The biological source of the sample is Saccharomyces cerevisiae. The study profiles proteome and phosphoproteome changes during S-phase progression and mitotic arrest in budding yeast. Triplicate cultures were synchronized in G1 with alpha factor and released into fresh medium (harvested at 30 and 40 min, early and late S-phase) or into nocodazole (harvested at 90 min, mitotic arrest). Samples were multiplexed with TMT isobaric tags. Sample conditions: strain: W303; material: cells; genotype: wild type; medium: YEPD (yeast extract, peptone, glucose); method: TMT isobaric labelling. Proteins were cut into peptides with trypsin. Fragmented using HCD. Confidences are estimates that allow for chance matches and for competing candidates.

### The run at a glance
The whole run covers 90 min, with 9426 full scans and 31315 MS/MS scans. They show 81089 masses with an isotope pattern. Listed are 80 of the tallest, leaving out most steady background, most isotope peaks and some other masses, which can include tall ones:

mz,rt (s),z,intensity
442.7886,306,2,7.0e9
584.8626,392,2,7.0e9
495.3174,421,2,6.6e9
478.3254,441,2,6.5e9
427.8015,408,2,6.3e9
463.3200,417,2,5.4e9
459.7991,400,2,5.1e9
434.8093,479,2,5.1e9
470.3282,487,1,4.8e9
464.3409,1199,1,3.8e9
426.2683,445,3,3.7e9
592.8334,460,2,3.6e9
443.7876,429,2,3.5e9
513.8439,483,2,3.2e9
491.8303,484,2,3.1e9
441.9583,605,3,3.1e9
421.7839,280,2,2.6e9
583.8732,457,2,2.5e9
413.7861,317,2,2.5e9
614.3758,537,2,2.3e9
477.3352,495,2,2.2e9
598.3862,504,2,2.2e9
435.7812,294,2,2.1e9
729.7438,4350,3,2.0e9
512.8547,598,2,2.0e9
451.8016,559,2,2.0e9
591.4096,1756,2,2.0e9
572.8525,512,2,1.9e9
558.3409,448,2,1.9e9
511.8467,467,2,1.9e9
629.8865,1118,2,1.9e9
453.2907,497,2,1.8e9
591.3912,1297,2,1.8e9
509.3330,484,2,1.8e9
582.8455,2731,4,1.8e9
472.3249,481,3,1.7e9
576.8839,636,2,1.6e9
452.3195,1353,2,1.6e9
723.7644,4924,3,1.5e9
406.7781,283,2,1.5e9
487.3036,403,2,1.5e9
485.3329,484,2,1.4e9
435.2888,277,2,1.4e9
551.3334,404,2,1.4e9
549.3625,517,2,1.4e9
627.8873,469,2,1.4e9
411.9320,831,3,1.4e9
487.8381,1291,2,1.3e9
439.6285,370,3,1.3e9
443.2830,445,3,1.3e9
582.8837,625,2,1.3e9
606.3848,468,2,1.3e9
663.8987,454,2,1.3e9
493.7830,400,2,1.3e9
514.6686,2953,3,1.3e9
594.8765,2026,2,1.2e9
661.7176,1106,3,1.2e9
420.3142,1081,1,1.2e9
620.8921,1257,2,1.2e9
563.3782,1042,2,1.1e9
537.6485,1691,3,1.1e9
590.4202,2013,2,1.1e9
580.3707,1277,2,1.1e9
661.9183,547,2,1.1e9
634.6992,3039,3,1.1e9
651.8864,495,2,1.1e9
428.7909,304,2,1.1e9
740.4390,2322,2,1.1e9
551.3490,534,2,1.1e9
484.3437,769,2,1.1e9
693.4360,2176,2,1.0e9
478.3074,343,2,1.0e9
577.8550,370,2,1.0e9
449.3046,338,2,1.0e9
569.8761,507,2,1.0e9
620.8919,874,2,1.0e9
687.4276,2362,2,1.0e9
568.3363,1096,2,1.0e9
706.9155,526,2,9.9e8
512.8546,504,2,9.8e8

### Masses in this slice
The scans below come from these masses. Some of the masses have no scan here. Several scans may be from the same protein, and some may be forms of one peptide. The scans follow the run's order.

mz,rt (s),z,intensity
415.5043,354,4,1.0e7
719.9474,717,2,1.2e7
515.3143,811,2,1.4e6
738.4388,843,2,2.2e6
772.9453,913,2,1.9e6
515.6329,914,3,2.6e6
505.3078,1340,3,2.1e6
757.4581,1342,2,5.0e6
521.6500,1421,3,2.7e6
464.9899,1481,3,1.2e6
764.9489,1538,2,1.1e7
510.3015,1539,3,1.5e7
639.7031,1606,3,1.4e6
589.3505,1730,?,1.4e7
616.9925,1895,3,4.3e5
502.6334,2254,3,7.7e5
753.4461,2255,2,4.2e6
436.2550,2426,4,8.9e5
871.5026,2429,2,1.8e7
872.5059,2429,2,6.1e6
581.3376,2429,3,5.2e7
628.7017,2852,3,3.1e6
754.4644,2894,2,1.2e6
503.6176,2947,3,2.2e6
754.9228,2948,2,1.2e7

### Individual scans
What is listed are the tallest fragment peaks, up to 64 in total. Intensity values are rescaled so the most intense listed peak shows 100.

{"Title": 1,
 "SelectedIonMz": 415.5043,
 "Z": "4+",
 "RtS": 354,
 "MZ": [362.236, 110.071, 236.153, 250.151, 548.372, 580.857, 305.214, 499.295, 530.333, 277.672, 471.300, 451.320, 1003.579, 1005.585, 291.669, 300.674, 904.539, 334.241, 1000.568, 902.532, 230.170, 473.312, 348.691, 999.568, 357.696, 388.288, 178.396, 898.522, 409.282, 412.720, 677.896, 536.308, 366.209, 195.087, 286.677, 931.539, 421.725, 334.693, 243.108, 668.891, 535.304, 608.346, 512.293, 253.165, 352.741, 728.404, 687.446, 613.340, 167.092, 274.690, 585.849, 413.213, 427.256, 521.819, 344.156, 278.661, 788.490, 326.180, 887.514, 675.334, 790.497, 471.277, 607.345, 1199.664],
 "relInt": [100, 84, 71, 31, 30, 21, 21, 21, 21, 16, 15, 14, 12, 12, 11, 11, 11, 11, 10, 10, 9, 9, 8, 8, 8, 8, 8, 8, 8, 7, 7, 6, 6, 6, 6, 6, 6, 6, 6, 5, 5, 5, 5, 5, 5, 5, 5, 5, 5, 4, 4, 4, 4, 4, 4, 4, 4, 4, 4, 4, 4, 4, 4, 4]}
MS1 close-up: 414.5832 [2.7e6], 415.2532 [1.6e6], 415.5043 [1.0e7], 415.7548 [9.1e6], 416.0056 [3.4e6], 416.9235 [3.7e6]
What it could be:
1. [TMTpro]-GHTNQLRPK[TMTpro] (0.99)
Source protein: Ubiquitin-ribosomal protein eL40A fusion protein (RPL40A, P0CH08)
Peaks accounted for: 110.071 = immonium H, 243.108 = int. NQ, 250.151 = b(2)++, 274.690 = y(2)++, 291.669 = b(3)-H2O++, 300.674 = b(3)++, 305.214 = cleaved tag, 334.241 = a(1), 344.156 = int. TNQ, 348.691 = b(4)-H2O++, 352.741 = y(3)++, 357.696 = b(4)++, 362.236 = b(1), 409.282 = y(4)++, 412.720 = b(5)-H2O++, 413.213 = b(5)-NH3++, 421.725 = b(5)++, 451.320 = y(1), 471.300 = a(2), 473.312 = y(5)++, 499.295 = b(2), 512.293 = int. NQLR, 521.819 = y(6)-NH3++, 530.333 = y(6)++, 548.372 = y(2), 580.857 = y(7)++, 687.446 = y(3)-NH3

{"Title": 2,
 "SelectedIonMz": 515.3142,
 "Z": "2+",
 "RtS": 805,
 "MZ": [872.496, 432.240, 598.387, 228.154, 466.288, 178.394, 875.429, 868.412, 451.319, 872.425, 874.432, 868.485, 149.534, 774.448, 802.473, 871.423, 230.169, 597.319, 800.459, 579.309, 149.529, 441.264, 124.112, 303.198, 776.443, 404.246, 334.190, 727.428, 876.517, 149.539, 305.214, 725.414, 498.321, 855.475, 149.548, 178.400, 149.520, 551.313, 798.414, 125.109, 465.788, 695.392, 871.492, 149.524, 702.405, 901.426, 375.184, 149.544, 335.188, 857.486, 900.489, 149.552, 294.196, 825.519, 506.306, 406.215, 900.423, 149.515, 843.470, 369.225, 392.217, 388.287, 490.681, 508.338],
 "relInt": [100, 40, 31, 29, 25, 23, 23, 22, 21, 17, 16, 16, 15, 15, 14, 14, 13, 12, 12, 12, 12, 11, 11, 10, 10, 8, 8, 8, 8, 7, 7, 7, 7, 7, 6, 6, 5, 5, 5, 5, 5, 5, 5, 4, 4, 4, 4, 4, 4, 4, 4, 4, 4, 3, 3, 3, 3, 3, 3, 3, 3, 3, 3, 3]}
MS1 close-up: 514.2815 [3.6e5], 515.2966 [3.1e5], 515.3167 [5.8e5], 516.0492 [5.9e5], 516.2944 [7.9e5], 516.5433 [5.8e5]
What it could be: unassigned

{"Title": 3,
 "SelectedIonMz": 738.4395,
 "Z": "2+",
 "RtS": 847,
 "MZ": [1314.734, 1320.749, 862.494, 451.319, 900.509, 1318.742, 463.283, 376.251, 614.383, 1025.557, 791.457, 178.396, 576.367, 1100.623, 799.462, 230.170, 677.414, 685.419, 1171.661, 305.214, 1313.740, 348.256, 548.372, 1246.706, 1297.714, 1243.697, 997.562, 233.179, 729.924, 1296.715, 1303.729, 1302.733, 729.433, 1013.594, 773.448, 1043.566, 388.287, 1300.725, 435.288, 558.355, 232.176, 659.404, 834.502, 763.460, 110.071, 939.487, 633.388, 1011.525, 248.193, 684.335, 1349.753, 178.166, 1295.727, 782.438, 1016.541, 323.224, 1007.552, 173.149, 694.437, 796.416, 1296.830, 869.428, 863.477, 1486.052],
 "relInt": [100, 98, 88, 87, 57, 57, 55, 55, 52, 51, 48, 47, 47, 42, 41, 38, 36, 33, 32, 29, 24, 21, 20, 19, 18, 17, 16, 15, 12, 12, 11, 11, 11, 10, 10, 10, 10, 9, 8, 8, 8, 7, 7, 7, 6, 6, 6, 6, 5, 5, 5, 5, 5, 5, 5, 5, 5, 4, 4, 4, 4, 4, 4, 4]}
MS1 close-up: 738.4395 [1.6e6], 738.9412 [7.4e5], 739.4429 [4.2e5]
What it could be:
1. [TMTpro]-ASLTNAYK[TMTpro] (0.99)
Source protein: Nucleoporin NUP116/NSP116 (NUP116, Q02630)
Peaks accounted for: 305.214 = cleaved tag, 348.256 = a(1), 376.251 = b(1), 435.288 = a(2), 451.319 = y(1), 463.283 = b(2), 548.372 = a(3), 558.355 = b(3)-H2O, 576.367 = b(3), 614.383 = y(2), 659.404 = b(4)-H2O, 677.414 = b(4), 685.419 = y(3), 729.433 = precursor-H2O++, 729.924 = precursor-NH3++, 763.460 = a(5), 773.448 = b(5)-H2O, 782.438 = y(4)-NH3, 791.457 = b(5), 799.462 = y(4), 834.502 = a(6), 862.494 = b(6), 900.509 = y(5), 997.562 = a(7), 1007.552 = b(7)-H2O, 1013.594 = y(6), 1025.557 = b(7), 1100.623 = y(7)

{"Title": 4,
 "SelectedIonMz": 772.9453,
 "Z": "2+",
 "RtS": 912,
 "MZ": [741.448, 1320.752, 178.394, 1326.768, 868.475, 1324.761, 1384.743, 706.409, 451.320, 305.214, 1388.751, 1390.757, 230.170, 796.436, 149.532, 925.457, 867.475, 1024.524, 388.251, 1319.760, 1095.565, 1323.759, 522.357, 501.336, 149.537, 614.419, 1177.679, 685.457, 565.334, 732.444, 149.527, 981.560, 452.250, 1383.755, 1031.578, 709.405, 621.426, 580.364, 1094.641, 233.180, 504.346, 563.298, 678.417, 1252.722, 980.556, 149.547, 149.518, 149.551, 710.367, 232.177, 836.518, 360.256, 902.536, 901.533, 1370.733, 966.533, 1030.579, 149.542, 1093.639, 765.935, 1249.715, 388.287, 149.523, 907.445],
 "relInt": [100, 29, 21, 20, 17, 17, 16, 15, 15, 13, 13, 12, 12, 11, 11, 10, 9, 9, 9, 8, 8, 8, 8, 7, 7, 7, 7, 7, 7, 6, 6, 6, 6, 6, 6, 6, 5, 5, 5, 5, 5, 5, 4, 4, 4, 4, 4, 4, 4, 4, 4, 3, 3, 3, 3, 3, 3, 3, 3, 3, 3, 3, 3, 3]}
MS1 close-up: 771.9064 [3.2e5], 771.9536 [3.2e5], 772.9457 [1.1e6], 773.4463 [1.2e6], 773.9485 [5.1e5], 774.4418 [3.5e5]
What it could be:
1. [TMTpro]-M[Oxidation]LIASEEK[TMTpro] (0.90)
Source protein: Nucleoporin NUP116/NSP116 (NUP116, Q02630)
Peaks accounted for: 305.214 = cleaved tag, 451.320 = y(1), 452.250 = b(1), 501.336 = b(2)-CH4SO, 565.334 = b(2), 580.364 = y(2), 614.419 = b(3)-CH4SO, 678.417 = b(3), 685.457 = b(4)-CH4SO, 709.405 = y(3), 796.436 = y(4), 867.475 = y(5), 901.533 = b(6)-CH4SO, 902.536 = b(6)-CH4SO M+1, 980.556 = y(6), 1030.579 = b(7)-CH4SO, 1093.639 = y(7)

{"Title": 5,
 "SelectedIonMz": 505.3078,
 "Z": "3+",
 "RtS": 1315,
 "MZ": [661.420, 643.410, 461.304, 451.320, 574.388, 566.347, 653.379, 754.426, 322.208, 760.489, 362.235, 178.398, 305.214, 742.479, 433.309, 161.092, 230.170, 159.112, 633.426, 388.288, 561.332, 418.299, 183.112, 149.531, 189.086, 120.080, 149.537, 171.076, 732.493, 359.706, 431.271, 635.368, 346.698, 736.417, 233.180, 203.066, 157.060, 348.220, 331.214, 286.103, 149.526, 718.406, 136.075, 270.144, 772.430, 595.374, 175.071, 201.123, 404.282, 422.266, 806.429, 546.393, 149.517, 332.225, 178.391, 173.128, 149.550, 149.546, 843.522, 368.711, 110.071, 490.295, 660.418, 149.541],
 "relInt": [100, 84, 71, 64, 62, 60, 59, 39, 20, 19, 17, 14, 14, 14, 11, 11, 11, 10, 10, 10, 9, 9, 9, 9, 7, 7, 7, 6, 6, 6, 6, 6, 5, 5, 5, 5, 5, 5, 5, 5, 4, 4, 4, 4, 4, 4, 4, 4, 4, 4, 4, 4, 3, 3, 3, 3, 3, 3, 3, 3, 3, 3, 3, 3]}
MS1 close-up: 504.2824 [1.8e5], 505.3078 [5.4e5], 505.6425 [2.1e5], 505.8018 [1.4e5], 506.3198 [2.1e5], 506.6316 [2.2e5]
What it could be:
1. [TMTpro]-GVLSVTSDK[TMTpro] (0.99)
Source protein: Protein YGP1 (YGP1, P38616)
Peaks accounted for: 161.092 = int. TS-CO, 171.076 = int. TS-H2O, 173.128 = int. LS-CO, 175.071 = int. SD-CO, 183.112 = int. LS-H2O, 189.086 = int. TS, 201.123 = int. LS, 203.066 = int. SD, 305.214 = cleaved tag, 362.235 = b(1), 368.711 = y(4)-H2O++, 433.309 = a(2), 451.320 = y(1), 461.304 = b(2), 546.393 = a(3), 566.347 = y(2), 574.388 = b(3), 633.426 = a(4), 635.368 = y(3)-H2O, 643.410 = b(4)-H2O, 653.379 = y(3), 661.420 = b(4), 732.493 = a(5), 736.417 = y(4)-H2O, 742.479 = b(5)-H2O, 754.426 = y(4), 760.489 = b(5), 843.522 = b(6)-H2O

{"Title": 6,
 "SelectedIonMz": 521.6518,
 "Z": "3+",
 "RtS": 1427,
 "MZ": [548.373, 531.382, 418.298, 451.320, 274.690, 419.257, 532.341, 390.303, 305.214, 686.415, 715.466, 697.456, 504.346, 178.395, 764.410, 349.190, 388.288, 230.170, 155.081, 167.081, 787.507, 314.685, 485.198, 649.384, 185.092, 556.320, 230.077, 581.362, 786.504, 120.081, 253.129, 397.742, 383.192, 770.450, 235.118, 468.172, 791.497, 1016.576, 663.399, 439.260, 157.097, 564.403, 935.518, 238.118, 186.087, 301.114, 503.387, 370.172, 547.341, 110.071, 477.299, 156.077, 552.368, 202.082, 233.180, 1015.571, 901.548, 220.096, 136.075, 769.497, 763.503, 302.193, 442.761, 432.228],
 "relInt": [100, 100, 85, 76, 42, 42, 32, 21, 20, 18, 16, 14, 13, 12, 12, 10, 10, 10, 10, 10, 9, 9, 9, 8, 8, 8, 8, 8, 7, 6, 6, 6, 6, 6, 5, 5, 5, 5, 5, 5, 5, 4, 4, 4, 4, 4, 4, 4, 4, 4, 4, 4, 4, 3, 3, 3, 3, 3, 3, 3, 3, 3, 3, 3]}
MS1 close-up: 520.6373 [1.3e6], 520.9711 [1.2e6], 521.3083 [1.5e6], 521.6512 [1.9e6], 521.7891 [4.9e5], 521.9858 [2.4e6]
What it could be:
1. [TMTpro]-ILPSANDPK[TMTpro] (0.99)
Source protein: Large ribosomal subunit protein mL50 (MRPL13, Q02204)
Peaks accounted for: 157.097 = int. PS-CO, 167.081 = int. PS-H2O, 185.092 = int. PS, 186.087 = int. AN, 202.082 = int. ND-CO, 230.077 = int. ND, 274.690 = y(2)++, 301.114 = int. AND, 305.214 = cleaved tag, 370.172 = int. PSAN, 390.303 = a(1), 418.298 = b(1), 451.320 = y(1), 485.198 = int. PSAND, 503.387 = a(2), 531.382 = b(2), 548.373 = y(2), 663.399 = y(3), 697.456 = b(4)-H2O, 715.466 = b(4), 786.504 = b(5), 935.518 = y(6), 1015.571 = b(7)

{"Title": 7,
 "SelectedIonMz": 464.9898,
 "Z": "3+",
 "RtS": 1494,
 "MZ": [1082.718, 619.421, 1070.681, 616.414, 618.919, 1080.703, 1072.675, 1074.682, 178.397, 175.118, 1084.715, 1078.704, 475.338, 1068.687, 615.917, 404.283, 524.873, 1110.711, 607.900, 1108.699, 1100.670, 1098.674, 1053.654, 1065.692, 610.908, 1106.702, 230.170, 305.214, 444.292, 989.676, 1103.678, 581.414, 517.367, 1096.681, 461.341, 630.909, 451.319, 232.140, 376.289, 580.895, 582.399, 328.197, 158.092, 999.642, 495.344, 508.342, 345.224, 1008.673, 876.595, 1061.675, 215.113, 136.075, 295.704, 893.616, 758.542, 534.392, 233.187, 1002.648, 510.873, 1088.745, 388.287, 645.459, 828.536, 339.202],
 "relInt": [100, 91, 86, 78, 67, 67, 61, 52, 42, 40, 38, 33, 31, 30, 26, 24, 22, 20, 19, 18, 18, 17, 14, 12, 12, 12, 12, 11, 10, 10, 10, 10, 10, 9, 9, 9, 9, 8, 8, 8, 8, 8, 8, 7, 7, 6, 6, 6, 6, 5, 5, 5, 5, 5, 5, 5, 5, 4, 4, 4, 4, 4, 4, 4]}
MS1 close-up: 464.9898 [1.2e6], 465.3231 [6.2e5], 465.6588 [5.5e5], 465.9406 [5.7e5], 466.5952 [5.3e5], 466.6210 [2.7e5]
What it could be:
1. [TMTpro]-VIK[TMTpro]VLGR (0.99)
Source protein: Small ribosomal subunit protein eS28A (RPS28A, Q3E7X9) (or a close relative)
Peaks accounted for: 158.092 = y(1)-NH3, 175.118 = y(1), 215.113 = y(2)-NH3, 232.140 = y(2), 305.214 = cleaved tag, 328.197 = y(3)-NH3, 345.224 = y(3), 376.289 = a(1), 404.283 = b(1), 444.292 = y(4), 475.338 = b(3)++, 495.344 = y(6)++, 517.367 = b(2), 524.873 = b(4)++, 581.414 = b(5)++, 876.595 = y(5), 989.676 = y(6)

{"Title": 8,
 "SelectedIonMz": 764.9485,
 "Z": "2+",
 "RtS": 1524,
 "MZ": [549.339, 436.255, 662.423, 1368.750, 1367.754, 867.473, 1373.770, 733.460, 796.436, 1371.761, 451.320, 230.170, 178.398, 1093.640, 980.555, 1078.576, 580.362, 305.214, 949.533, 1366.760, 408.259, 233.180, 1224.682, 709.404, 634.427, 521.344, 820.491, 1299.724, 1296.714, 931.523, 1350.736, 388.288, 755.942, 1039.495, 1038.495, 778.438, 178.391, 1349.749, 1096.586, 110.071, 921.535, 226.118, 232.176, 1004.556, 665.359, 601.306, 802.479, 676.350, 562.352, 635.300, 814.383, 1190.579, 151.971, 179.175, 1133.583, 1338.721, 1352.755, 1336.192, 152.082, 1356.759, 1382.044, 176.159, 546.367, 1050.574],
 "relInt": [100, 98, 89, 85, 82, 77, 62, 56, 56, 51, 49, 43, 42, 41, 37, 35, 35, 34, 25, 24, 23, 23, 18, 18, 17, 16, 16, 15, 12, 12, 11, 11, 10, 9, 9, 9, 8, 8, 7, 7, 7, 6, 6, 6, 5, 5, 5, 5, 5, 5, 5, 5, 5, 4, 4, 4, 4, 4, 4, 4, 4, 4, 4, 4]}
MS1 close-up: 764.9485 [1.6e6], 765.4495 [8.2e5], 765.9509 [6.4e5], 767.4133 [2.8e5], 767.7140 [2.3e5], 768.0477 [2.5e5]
Compared with scan 4, the neutral mass is about 15.99 Da lighter. The peaks in common include that scan's y(1), y(2), y(3), y(4), y(5), y(6) and y(7). Moved by the same mass: that scan's b(1) to 436.255, b(2) to 549.339, b(3) to 662.423.
What it could be:
1. [TMTpro]-MLIASEEK[TMTpro] (0.99)
Source protein: Nucleoporin NUP116/NSP116 (NUP116, Q02630)
Peaks accounted for: 305.214 = cleaved tag, 408.259 = a(1), 436.255 = b(1), 451.320 = y(1), 521.344 = a(2), 549.339 = b(2), 562.352 = y(2)-H2O, 580.362 = y(2), 634.427 = a(3), 662.423 = b(3), 709.404 = y(3), 733.460 = b(4), 755.942 = precursor-H2O++, 796.436 = y(4), 802.479 = b(5)-H2O, 820.491 = b(5), 867.473 = y(5), 921.535 = a(6), 931.523 = b(6)-H2O, 949.533 = b(6), 980.555 = y(6), 1078.576 = b(7), 1093.640 = y(7)

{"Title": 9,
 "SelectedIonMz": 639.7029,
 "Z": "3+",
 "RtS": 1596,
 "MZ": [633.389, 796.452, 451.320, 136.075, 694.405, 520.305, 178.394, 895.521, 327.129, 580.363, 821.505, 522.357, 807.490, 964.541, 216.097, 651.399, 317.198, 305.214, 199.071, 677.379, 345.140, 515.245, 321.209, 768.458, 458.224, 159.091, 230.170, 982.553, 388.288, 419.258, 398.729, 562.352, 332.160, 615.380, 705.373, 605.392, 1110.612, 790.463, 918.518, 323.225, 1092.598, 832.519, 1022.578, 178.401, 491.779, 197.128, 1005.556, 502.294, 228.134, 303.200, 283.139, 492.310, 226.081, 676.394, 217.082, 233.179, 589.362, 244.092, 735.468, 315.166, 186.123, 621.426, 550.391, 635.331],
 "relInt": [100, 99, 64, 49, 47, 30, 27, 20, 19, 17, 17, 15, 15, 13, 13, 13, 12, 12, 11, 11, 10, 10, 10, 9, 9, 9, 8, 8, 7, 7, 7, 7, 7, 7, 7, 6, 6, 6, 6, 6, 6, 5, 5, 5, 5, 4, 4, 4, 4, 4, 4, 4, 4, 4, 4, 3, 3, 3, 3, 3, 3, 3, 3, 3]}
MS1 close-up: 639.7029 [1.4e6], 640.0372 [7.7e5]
What it could be:
1. [TMTpro]-NTLYVSQLNEK[TMTpro] (0.99)
Source protein: U2 small nuclear ribonucleoprotein B'' (MSL1, P40567)
Peaks accounted for: 136.075 = immonium Y, 216.097 = int. SQ, 226.081 = int. NE-H2O, 228.134 = int. LN, 244.092 = int. NE, 305.214 = cleaved tag, 315.166 = int. VSQ, 419.258 = b(1), 451.320 = y(1), 492.310 = a(2), 502.294 = b(2)-H2O, 520.305 = b(2), 562.352 = y(2)-H2O, 580.363 = y(2), 605.392 = a(3), 615.380 = b(3)-H2O, 633.389 = b(3), 676.394 = y(3)-H2O, 677.379 = y(3)-NH3, 694.405 = y(3), 768.458 = a(4), 790.463 = y(4)-NH3, 796.452 = b(4), 807.490 = y(4), 895.521 = b(5), 918.518 = y(5)-NH3, 964.541 = b(6)-H2O, 982.553 = b(6), 1005.556 = y(6)-NH3, 1022.578 = y(6), 1092.598 = b(7)-H2O, 1110.612 = b(7)

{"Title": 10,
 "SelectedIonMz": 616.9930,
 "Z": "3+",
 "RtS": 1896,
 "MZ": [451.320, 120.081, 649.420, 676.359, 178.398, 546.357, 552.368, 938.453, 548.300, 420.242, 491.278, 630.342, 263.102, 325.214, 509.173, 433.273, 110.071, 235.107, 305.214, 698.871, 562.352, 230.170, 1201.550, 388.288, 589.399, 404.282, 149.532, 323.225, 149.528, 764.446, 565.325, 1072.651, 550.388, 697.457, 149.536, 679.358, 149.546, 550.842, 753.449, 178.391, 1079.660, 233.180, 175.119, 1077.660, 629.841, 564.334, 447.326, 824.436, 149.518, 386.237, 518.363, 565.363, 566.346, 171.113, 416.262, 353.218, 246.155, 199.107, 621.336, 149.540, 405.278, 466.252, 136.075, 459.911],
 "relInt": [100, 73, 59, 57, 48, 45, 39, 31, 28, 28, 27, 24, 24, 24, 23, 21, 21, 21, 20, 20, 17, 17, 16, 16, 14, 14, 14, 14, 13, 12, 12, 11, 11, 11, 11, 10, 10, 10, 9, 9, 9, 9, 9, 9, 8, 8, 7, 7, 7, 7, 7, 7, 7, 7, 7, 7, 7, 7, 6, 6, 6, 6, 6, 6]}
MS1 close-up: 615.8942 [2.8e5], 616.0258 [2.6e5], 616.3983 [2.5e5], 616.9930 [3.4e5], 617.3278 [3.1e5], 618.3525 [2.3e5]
What it could be:
1. [TMTpro]-DAGQFDFDPTK[TMTpro] (0.99)
Source protein: Ribonuclease T2-like (RNY1, Q02933)
Peaks accounted for: 120.081 = immonium F, 171.113 = int. PT-CO, 199.107 = int. PT, 235.107 = int. FD-CO, 263.102 = int. FD, 305.214 = cleaved tag, 325.214 = y(3)++, 420.242 = b(1), 451.320 = y(1), 491.278 = b(2), 548.300 = b(3), 552.368 = y(2), 649.420 = y(3), 676.359 = b(4), 764.446 = y(4), 938.453 = b(6)

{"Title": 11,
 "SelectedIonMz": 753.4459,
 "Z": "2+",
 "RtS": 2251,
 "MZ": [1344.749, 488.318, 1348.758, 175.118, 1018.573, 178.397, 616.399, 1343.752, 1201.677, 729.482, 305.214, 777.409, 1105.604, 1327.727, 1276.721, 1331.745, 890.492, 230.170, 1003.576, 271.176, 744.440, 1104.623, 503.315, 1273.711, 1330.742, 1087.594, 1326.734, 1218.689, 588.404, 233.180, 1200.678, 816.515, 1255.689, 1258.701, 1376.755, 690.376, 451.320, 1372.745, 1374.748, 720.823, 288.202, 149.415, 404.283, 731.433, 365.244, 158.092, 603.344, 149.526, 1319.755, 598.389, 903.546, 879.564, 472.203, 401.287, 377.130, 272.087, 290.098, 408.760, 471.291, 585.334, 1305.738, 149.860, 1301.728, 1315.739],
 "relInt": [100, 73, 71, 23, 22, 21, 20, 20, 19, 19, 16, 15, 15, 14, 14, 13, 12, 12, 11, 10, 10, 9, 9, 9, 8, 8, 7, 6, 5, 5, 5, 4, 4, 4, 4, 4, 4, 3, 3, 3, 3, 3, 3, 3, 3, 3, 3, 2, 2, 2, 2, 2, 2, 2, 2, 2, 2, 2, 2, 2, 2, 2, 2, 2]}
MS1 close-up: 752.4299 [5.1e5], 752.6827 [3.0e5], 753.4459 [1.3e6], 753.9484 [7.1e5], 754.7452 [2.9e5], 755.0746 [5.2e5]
What it could be:
1. [TMTpro]-PTLISSDSIIR (0.99)
Source protein: Protein YGP1 (YGP1, P38616)
Peaks accounted for: 158.092 = y(1)-NH3, 175.118 = y(1), 271.176 = y(2)-NH3, 272.087 = int. SSD-H2O, 288.202 = y(2), 290.098 = int. SSD, 305.214 = cleaved tag, 377.130 = int. SSDS, 401.287 = y(3), 471.291 = y(4)-NH3, 488.318 = y(4), 503.315 = b(2), 585.334 = y(5)-H2O, 588.404 = a(3), 598.389 = b(3)-H2O, 603.344 = y(5), 616.399 = b(3), 690.376 = y(6), 729.482 = b(4), 744.440 = precursor-H2O++, 777.409 = y(7), 816.515 = b(5), 890.492 = y(8), 903.546 = b(6), 1003.576 = y(9), 1018.573 = b(7), 1087.594 = b(8)-H2O, 1104.623 = y(10), 1105.604 = b(8), 1200.678 = b(9)-H2O, 1218.689 = b(9)

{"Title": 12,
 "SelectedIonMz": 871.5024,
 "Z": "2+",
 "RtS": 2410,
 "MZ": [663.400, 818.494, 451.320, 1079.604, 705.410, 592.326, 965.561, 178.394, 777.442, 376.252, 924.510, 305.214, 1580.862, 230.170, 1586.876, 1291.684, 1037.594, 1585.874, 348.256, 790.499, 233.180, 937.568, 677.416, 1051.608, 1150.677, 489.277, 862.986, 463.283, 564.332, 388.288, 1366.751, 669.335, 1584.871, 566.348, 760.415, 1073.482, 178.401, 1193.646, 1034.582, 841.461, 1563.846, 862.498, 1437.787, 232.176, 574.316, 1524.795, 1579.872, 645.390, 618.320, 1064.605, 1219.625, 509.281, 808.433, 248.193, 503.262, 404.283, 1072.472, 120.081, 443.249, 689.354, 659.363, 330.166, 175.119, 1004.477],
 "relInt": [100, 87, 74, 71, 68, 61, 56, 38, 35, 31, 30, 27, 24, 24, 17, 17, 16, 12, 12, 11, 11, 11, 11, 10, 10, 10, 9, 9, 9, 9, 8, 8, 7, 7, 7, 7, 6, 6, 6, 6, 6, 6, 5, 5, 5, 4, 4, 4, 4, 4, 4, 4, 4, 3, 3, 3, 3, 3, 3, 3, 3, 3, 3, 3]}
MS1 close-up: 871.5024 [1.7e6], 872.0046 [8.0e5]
What it could be:
1. [TMTpro]-ASELLFNPDK[TMTpro] (0.99)
Source protein: Nucleoporin NUP116/NSP116 (NUP116, Q02630)
Peaks accounted for: 120.081 = immonium F, 305.214 = cleaved tag, 330.166 = int. SEL, 348.256 = a(1), 376.252 = b(1), 443.249 = int. SELL, 451.320 = y(1), 463.283 = b(2), 564.332 = a(3), 566.348 = y(2), 574.316 = b(3)-H2O, 592.326 = b(3), 645.390 = y(3)-H2O, 663.400 = y(3), 677.416 = a(4), 705.410 = b(4), 760.415 = y(4)-NH3, 777.442 = y(4), 790.499 = a(5), 818.494 = b(5), 862.498 = precursor-H2O++, 862.986 = precursor-NH3++, 924.510 = y(5), 937.568 = a(6), 965.561 = b(6), 1037.594 = y(6), 1051.608 = a(7), 1079.604 = b(7), 1150.677 = y(7), 1291.684 = b(9), 1366.751 = y(9)

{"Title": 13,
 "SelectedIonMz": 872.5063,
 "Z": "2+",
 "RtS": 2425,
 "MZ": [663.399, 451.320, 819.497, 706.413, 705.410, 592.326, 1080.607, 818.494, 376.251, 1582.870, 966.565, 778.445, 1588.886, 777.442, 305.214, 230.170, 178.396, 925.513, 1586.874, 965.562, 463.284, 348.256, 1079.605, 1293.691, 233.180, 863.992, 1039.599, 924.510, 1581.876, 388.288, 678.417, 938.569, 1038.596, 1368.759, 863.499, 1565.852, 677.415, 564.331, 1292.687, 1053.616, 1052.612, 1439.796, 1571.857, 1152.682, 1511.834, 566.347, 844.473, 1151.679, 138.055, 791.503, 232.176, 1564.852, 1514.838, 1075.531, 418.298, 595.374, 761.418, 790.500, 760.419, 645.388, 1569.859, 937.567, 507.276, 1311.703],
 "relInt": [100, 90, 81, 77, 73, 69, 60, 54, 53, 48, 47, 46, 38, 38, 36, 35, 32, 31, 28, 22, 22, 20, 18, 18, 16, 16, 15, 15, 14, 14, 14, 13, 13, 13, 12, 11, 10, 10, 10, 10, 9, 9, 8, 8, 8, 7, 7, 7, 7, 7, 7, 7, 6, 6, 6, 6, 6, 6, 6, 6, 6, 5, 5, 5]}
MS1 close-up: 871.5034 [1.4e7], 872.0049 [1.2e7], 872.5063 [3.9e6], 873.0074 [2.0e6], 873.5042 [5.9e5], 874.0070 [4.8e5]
What it could be:
1. [TMTpro]-ASELLFNPDK[TMTpro] with an M+2 precursor (0.99)
Source protein: Nucleoporin NUP116/NSP116 (NUP116, Q02630)
Peaks accounted for: 305.214 = cleaved tag, 348.256 = a(1), 376.251 = b(1), 451.320 = y(1), 463.284 = b(2), 564.331 = a(3), 566.347 = y(2), 592.326 = b(3), 645.388 = y(3)-H2O, 663.399 = y(3), 677.415 = a(4), 678.417 = a(4) M+1, 705.410 = b(4), 706.413 = b(4) M+1, 760.419 = y(4)-NH3, 761.418 = y(4)-NH3 M+1, 777.442 = y(4), 778.445 = y(4) M+1, 790.500 = a(5), 791.503 = a(5) M+1, 818.494 = b(5), 819.497 = b(5) M+1, 924.510 = y(5), 925.513 = y(5) M+1, 937.567 = a(6), 938.569 = a(6) M+1, 965.562 = b(6), 966.565 = b(6) M+1, 1079.605 = b(7), 1080.607 = b(7) M+1

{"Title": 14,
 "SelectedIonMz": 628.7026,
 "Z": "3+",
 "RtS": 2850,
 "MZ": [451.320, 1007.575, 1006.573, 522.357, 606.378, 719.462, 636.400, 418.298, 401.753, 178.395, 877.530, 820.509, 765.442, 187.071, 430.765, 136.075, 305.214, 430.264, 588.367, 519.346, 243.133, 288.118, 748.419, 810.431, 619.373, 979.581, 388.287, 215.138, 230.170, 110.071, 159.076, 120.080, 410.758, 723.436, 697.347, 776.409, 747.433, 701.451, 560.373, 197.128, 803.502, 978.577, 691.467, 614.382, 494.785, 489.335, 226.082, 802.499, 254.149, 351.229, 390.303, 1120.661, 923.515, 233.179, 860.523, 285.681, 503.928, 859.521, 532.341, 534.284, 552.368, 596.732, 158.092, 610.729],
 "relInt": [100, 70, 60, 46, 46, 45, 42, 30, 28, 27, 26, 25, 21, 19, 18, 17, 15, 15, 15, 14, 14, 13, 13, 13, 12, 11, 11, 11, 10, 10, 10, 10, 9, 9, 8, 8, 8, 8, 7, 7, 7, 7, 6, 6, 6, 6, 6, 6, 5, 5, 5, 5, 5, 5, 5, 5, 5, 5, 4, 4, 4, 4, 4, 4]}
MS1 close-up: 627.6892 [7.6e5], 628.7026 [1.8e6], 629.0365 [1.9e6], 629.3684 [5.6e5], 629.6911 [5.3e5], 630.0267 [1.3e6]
What it could be:
1. [TMTpro]-ITSLTGELENAK[TMTpro] (0.99)
Source protein: Sorting nexin-4 (SNX4, P47057)
Peaks accounted for: 159.076 = int. TG, 187.071 = int. GE, 197.128 = int. LT-H2O, 215.138 = int. LT, 243.133 = int. EL, 288.118 = int. TGE, 305.214 = cleaved tag, 390.303 = a(1), 418.298 = b(1), 430.765 = y(5)-H2O++, 451.320 = y(1), 519.346 = b(2), 522.357 = y(2), 588.367 = b(3)-H2O, 606.378 = b(3), 619.373 = y(3)-NH3, 636.400 = y(3), 691.467 = a(4), 701.451 = b(4)-H2O, 719.462 = b(4), 747.433 = y(4)-H2O, 748.419 = y(4)-NH3, 765.442 = y(4), 802.499 = b(5)-H2O, 820.509 = b(5), 859.521 = b(6)-H2O, 860.523 = y(5)-H2O, 877.530 = b(6), 978.577 = a(7), 1006.573 = b(7), 1007.575 = y(6)

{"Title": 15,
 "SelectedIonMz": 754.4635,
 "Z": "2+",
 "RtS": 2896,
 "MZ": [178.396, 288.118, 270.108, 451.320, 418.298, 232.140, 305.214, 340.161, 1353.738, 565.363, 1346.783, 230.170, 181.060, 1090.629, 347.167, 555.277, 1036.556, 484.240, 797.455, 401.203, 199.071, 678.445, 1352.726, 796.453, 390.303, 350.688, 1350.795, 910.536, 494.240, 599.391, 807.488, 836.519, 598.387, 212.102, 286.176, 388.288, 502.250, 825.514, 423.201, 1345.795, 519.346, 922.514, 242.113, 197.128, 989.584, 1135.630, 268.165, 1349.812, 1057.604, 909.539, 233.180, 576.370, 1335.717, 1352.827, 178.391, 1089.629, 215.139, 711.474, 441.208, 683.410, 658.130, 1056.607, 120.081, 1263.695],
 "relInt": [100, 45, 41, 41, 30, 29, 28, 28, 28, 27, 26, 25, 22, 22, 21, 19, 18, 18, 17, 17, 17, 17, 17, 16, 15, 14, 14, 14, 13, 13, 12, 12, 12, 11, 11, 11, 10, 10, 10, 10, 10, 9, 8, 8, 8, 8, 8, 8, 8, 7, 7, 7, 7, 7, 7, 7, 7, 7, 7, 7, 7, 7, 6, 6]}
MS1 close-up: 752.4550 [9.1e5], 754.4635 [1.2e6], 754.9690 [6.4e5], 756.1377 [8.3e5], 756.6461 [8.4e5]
What it could be:
1. [TMTpro]-ITYNLFK[TMTpro] with an M+1 precursor (0.99)
Source protein: Ribonuclease T2-like (RNY1, Q02933)
Peaks accounted for: 120.081 = immonium F, 305.214 = cleaved tag, 390.303 = a(1), 418.298 = b(1), 451.320 = y(1), 519.346 = b(2), 598.387 = y(2), 599.391 = y(2) M+1, 711.474 = y(3), 796.453 = b(4), 797.455 = b(4) M+1, 825.514 = y(4), 909.539 = b(5), 910.536 = b(5) M+1, 1056.607 = b(6), 1057.604 = b(6) M+1, 1089.629 = y(6), 1090.629 = y(6) M+1

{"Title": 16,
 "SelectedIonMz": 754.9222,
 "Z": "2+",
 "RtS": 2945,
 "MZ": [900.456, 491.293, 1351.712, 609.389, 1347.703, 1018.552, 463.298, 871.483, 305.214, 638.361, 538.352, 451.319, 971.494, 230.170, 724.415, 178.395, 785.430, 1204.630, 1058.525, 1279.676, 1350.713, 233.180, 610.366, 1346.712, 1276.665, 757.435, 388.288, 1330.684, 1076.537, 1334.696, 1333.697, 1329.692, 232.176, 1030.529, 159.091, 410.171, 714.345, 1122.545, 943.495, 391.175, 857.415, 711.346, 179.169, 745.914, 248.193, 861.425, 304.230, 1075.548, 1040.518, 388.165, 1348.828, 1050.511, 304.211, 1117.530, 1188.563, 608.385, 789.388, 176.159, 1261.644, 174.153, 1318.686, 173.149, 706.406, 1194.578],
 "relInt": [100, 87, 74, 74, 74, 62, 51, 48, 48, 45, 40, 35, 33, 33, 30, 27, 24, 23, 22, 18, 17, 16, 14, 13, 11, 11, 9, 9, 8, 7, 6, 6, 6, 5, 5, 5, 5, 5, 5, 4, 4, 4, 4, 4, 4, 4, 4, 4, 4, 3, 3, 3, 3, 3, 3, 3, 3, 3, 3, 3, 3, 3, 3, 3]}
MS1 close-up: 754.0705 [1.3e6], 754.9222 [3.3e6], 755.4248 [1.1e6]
What it could be:
1. [TMTpro]-WFFDASK[TMTpro] (0.99)
Source protein: Protein YGP1 (YGP1, P38616)
Peaks accounted for: 159.091 = immonium W, 305.214 = cleaved tag, 410.171 = int. FFD, 451.319 = y(1), 463.298 = a(1), 491.293 = b(1), 538.352 = y(2), 609.389 = y(3), 610.366 = a(2), 638.361 = b(2), 706.406 = y(4)-H2O, 724.415 = y(4), 745.914 = precursor-H2O++, 757.435 = a(3), 785.430 = b(3), 871.483 = y(5), 900.456 = b(4), 943.495 = a(5), 971.494 = b(5), 1018.552 = y(6), 1030.529 = a(6), 1040.518 = b(6)-H2O, 1058.525 = b(6)

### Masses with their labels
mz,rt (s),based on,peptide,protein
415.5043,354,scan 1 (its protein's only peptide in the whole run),[TMTpro]-GHTNQLRPK[TMTpro],RPL40A (rests on one peptide)
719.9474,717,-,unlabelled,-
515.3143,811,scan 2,unlabelled,-
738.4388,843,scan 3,[TMTpro]-ASLTNAYK[TMTpro],NUP116
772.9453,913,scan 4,[TMTpro]-M[Oxidation]LIASEEK[TMTpro],NUP116
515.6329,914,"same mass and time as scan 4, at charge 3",[TMTpro]-M[Oxidation]LIASEEK[TMTpro],NUP116
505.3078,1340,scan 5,[TMTpro]-GVLSVTSDK[TMTpro],YGP1
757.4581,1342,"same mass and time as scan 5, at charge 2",[TMTpro]-GVLSVTSDK[TMTpro],YGP1
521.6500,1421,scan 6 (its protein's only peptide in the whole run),[TMTpro]-ILPSANDPK[TMTpro],MRPL13 (rests on one peptide)
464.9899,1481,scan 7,[TMTpro]-VIK[TMTpro]VLGR,RPS28A (or a close relative)
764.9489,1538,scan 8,[TMTpro]-MLIASEEK[TMTpro],NUP116
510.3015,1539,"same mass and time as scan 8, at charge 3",[TMTpro]-MLIASEEK[TMTpro],NUP116
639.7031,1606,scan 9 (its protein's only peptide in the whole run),[TMTpro]-NTLYVSQLNEK[TMTpro],MSL1 (rests on one peptide)
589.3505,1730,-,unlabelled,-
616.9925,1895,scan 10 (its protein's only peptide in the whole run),[TMTpro]-DAGQFDFDPTK[TMTpro],RNY1 (rests on one peptide)
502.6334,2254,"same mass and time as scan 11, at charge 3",[TMTpro]-PTLISSDSIIR,YGP1
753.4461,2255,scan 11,[TMTpro]-PTLISSDSIIR,YGP1
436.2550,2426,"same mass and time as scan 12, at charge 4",[TMTpro]-ASELLFNPDK[TMTpro],NUP116
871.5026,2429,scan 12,[TMTpro]-ASELLFNPDK[TMTpro],NUP116
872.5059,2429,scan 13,[TMTpro]-ASELLFNPDK[TMTpro] with an M+2 precursor,NUP116
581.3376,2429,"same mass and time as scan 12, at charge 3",[TMTpro]-ASELLFNPDK[TMTpro],NUP116
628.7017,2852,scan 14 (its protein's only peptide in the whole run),[TMTpro]-ITSLTGELENAK[TMTpro],SNX4 (rests on one peptide)
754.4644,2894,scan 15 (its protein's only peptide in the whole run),[TMTpro]-ITYNLFK[TMTpro] with an M+1 precursor,RNY1 (rests on one peptide)
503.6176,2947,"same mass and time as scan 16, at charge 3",[TMTpro]-WFFDASK[TMTpro],YGP1
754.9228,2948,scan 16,[TMTpro]-WFFDASK[TMTpro],YGP1

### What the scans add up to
- Scans 3, 4, 8, 12 and 13: 3 peptides of Nucleoporin NUP116/NSP116 (NUP116, Q02630). These scans cover residues 779-786, 843-852 and 864-871 of its 1113 residues.
- Scans 5, 11 and 16: 3 peptides of Protein YGP1 (YGP1, P38616). These scans cover residues 177-185 and 217-234 of its 354 residues.
- Scans 10 and 15: 2 peptides of Ribonuclease T2-like (RNY1, Q02933). These scans cover residues 192-198 and 375-385 of its 434 residues.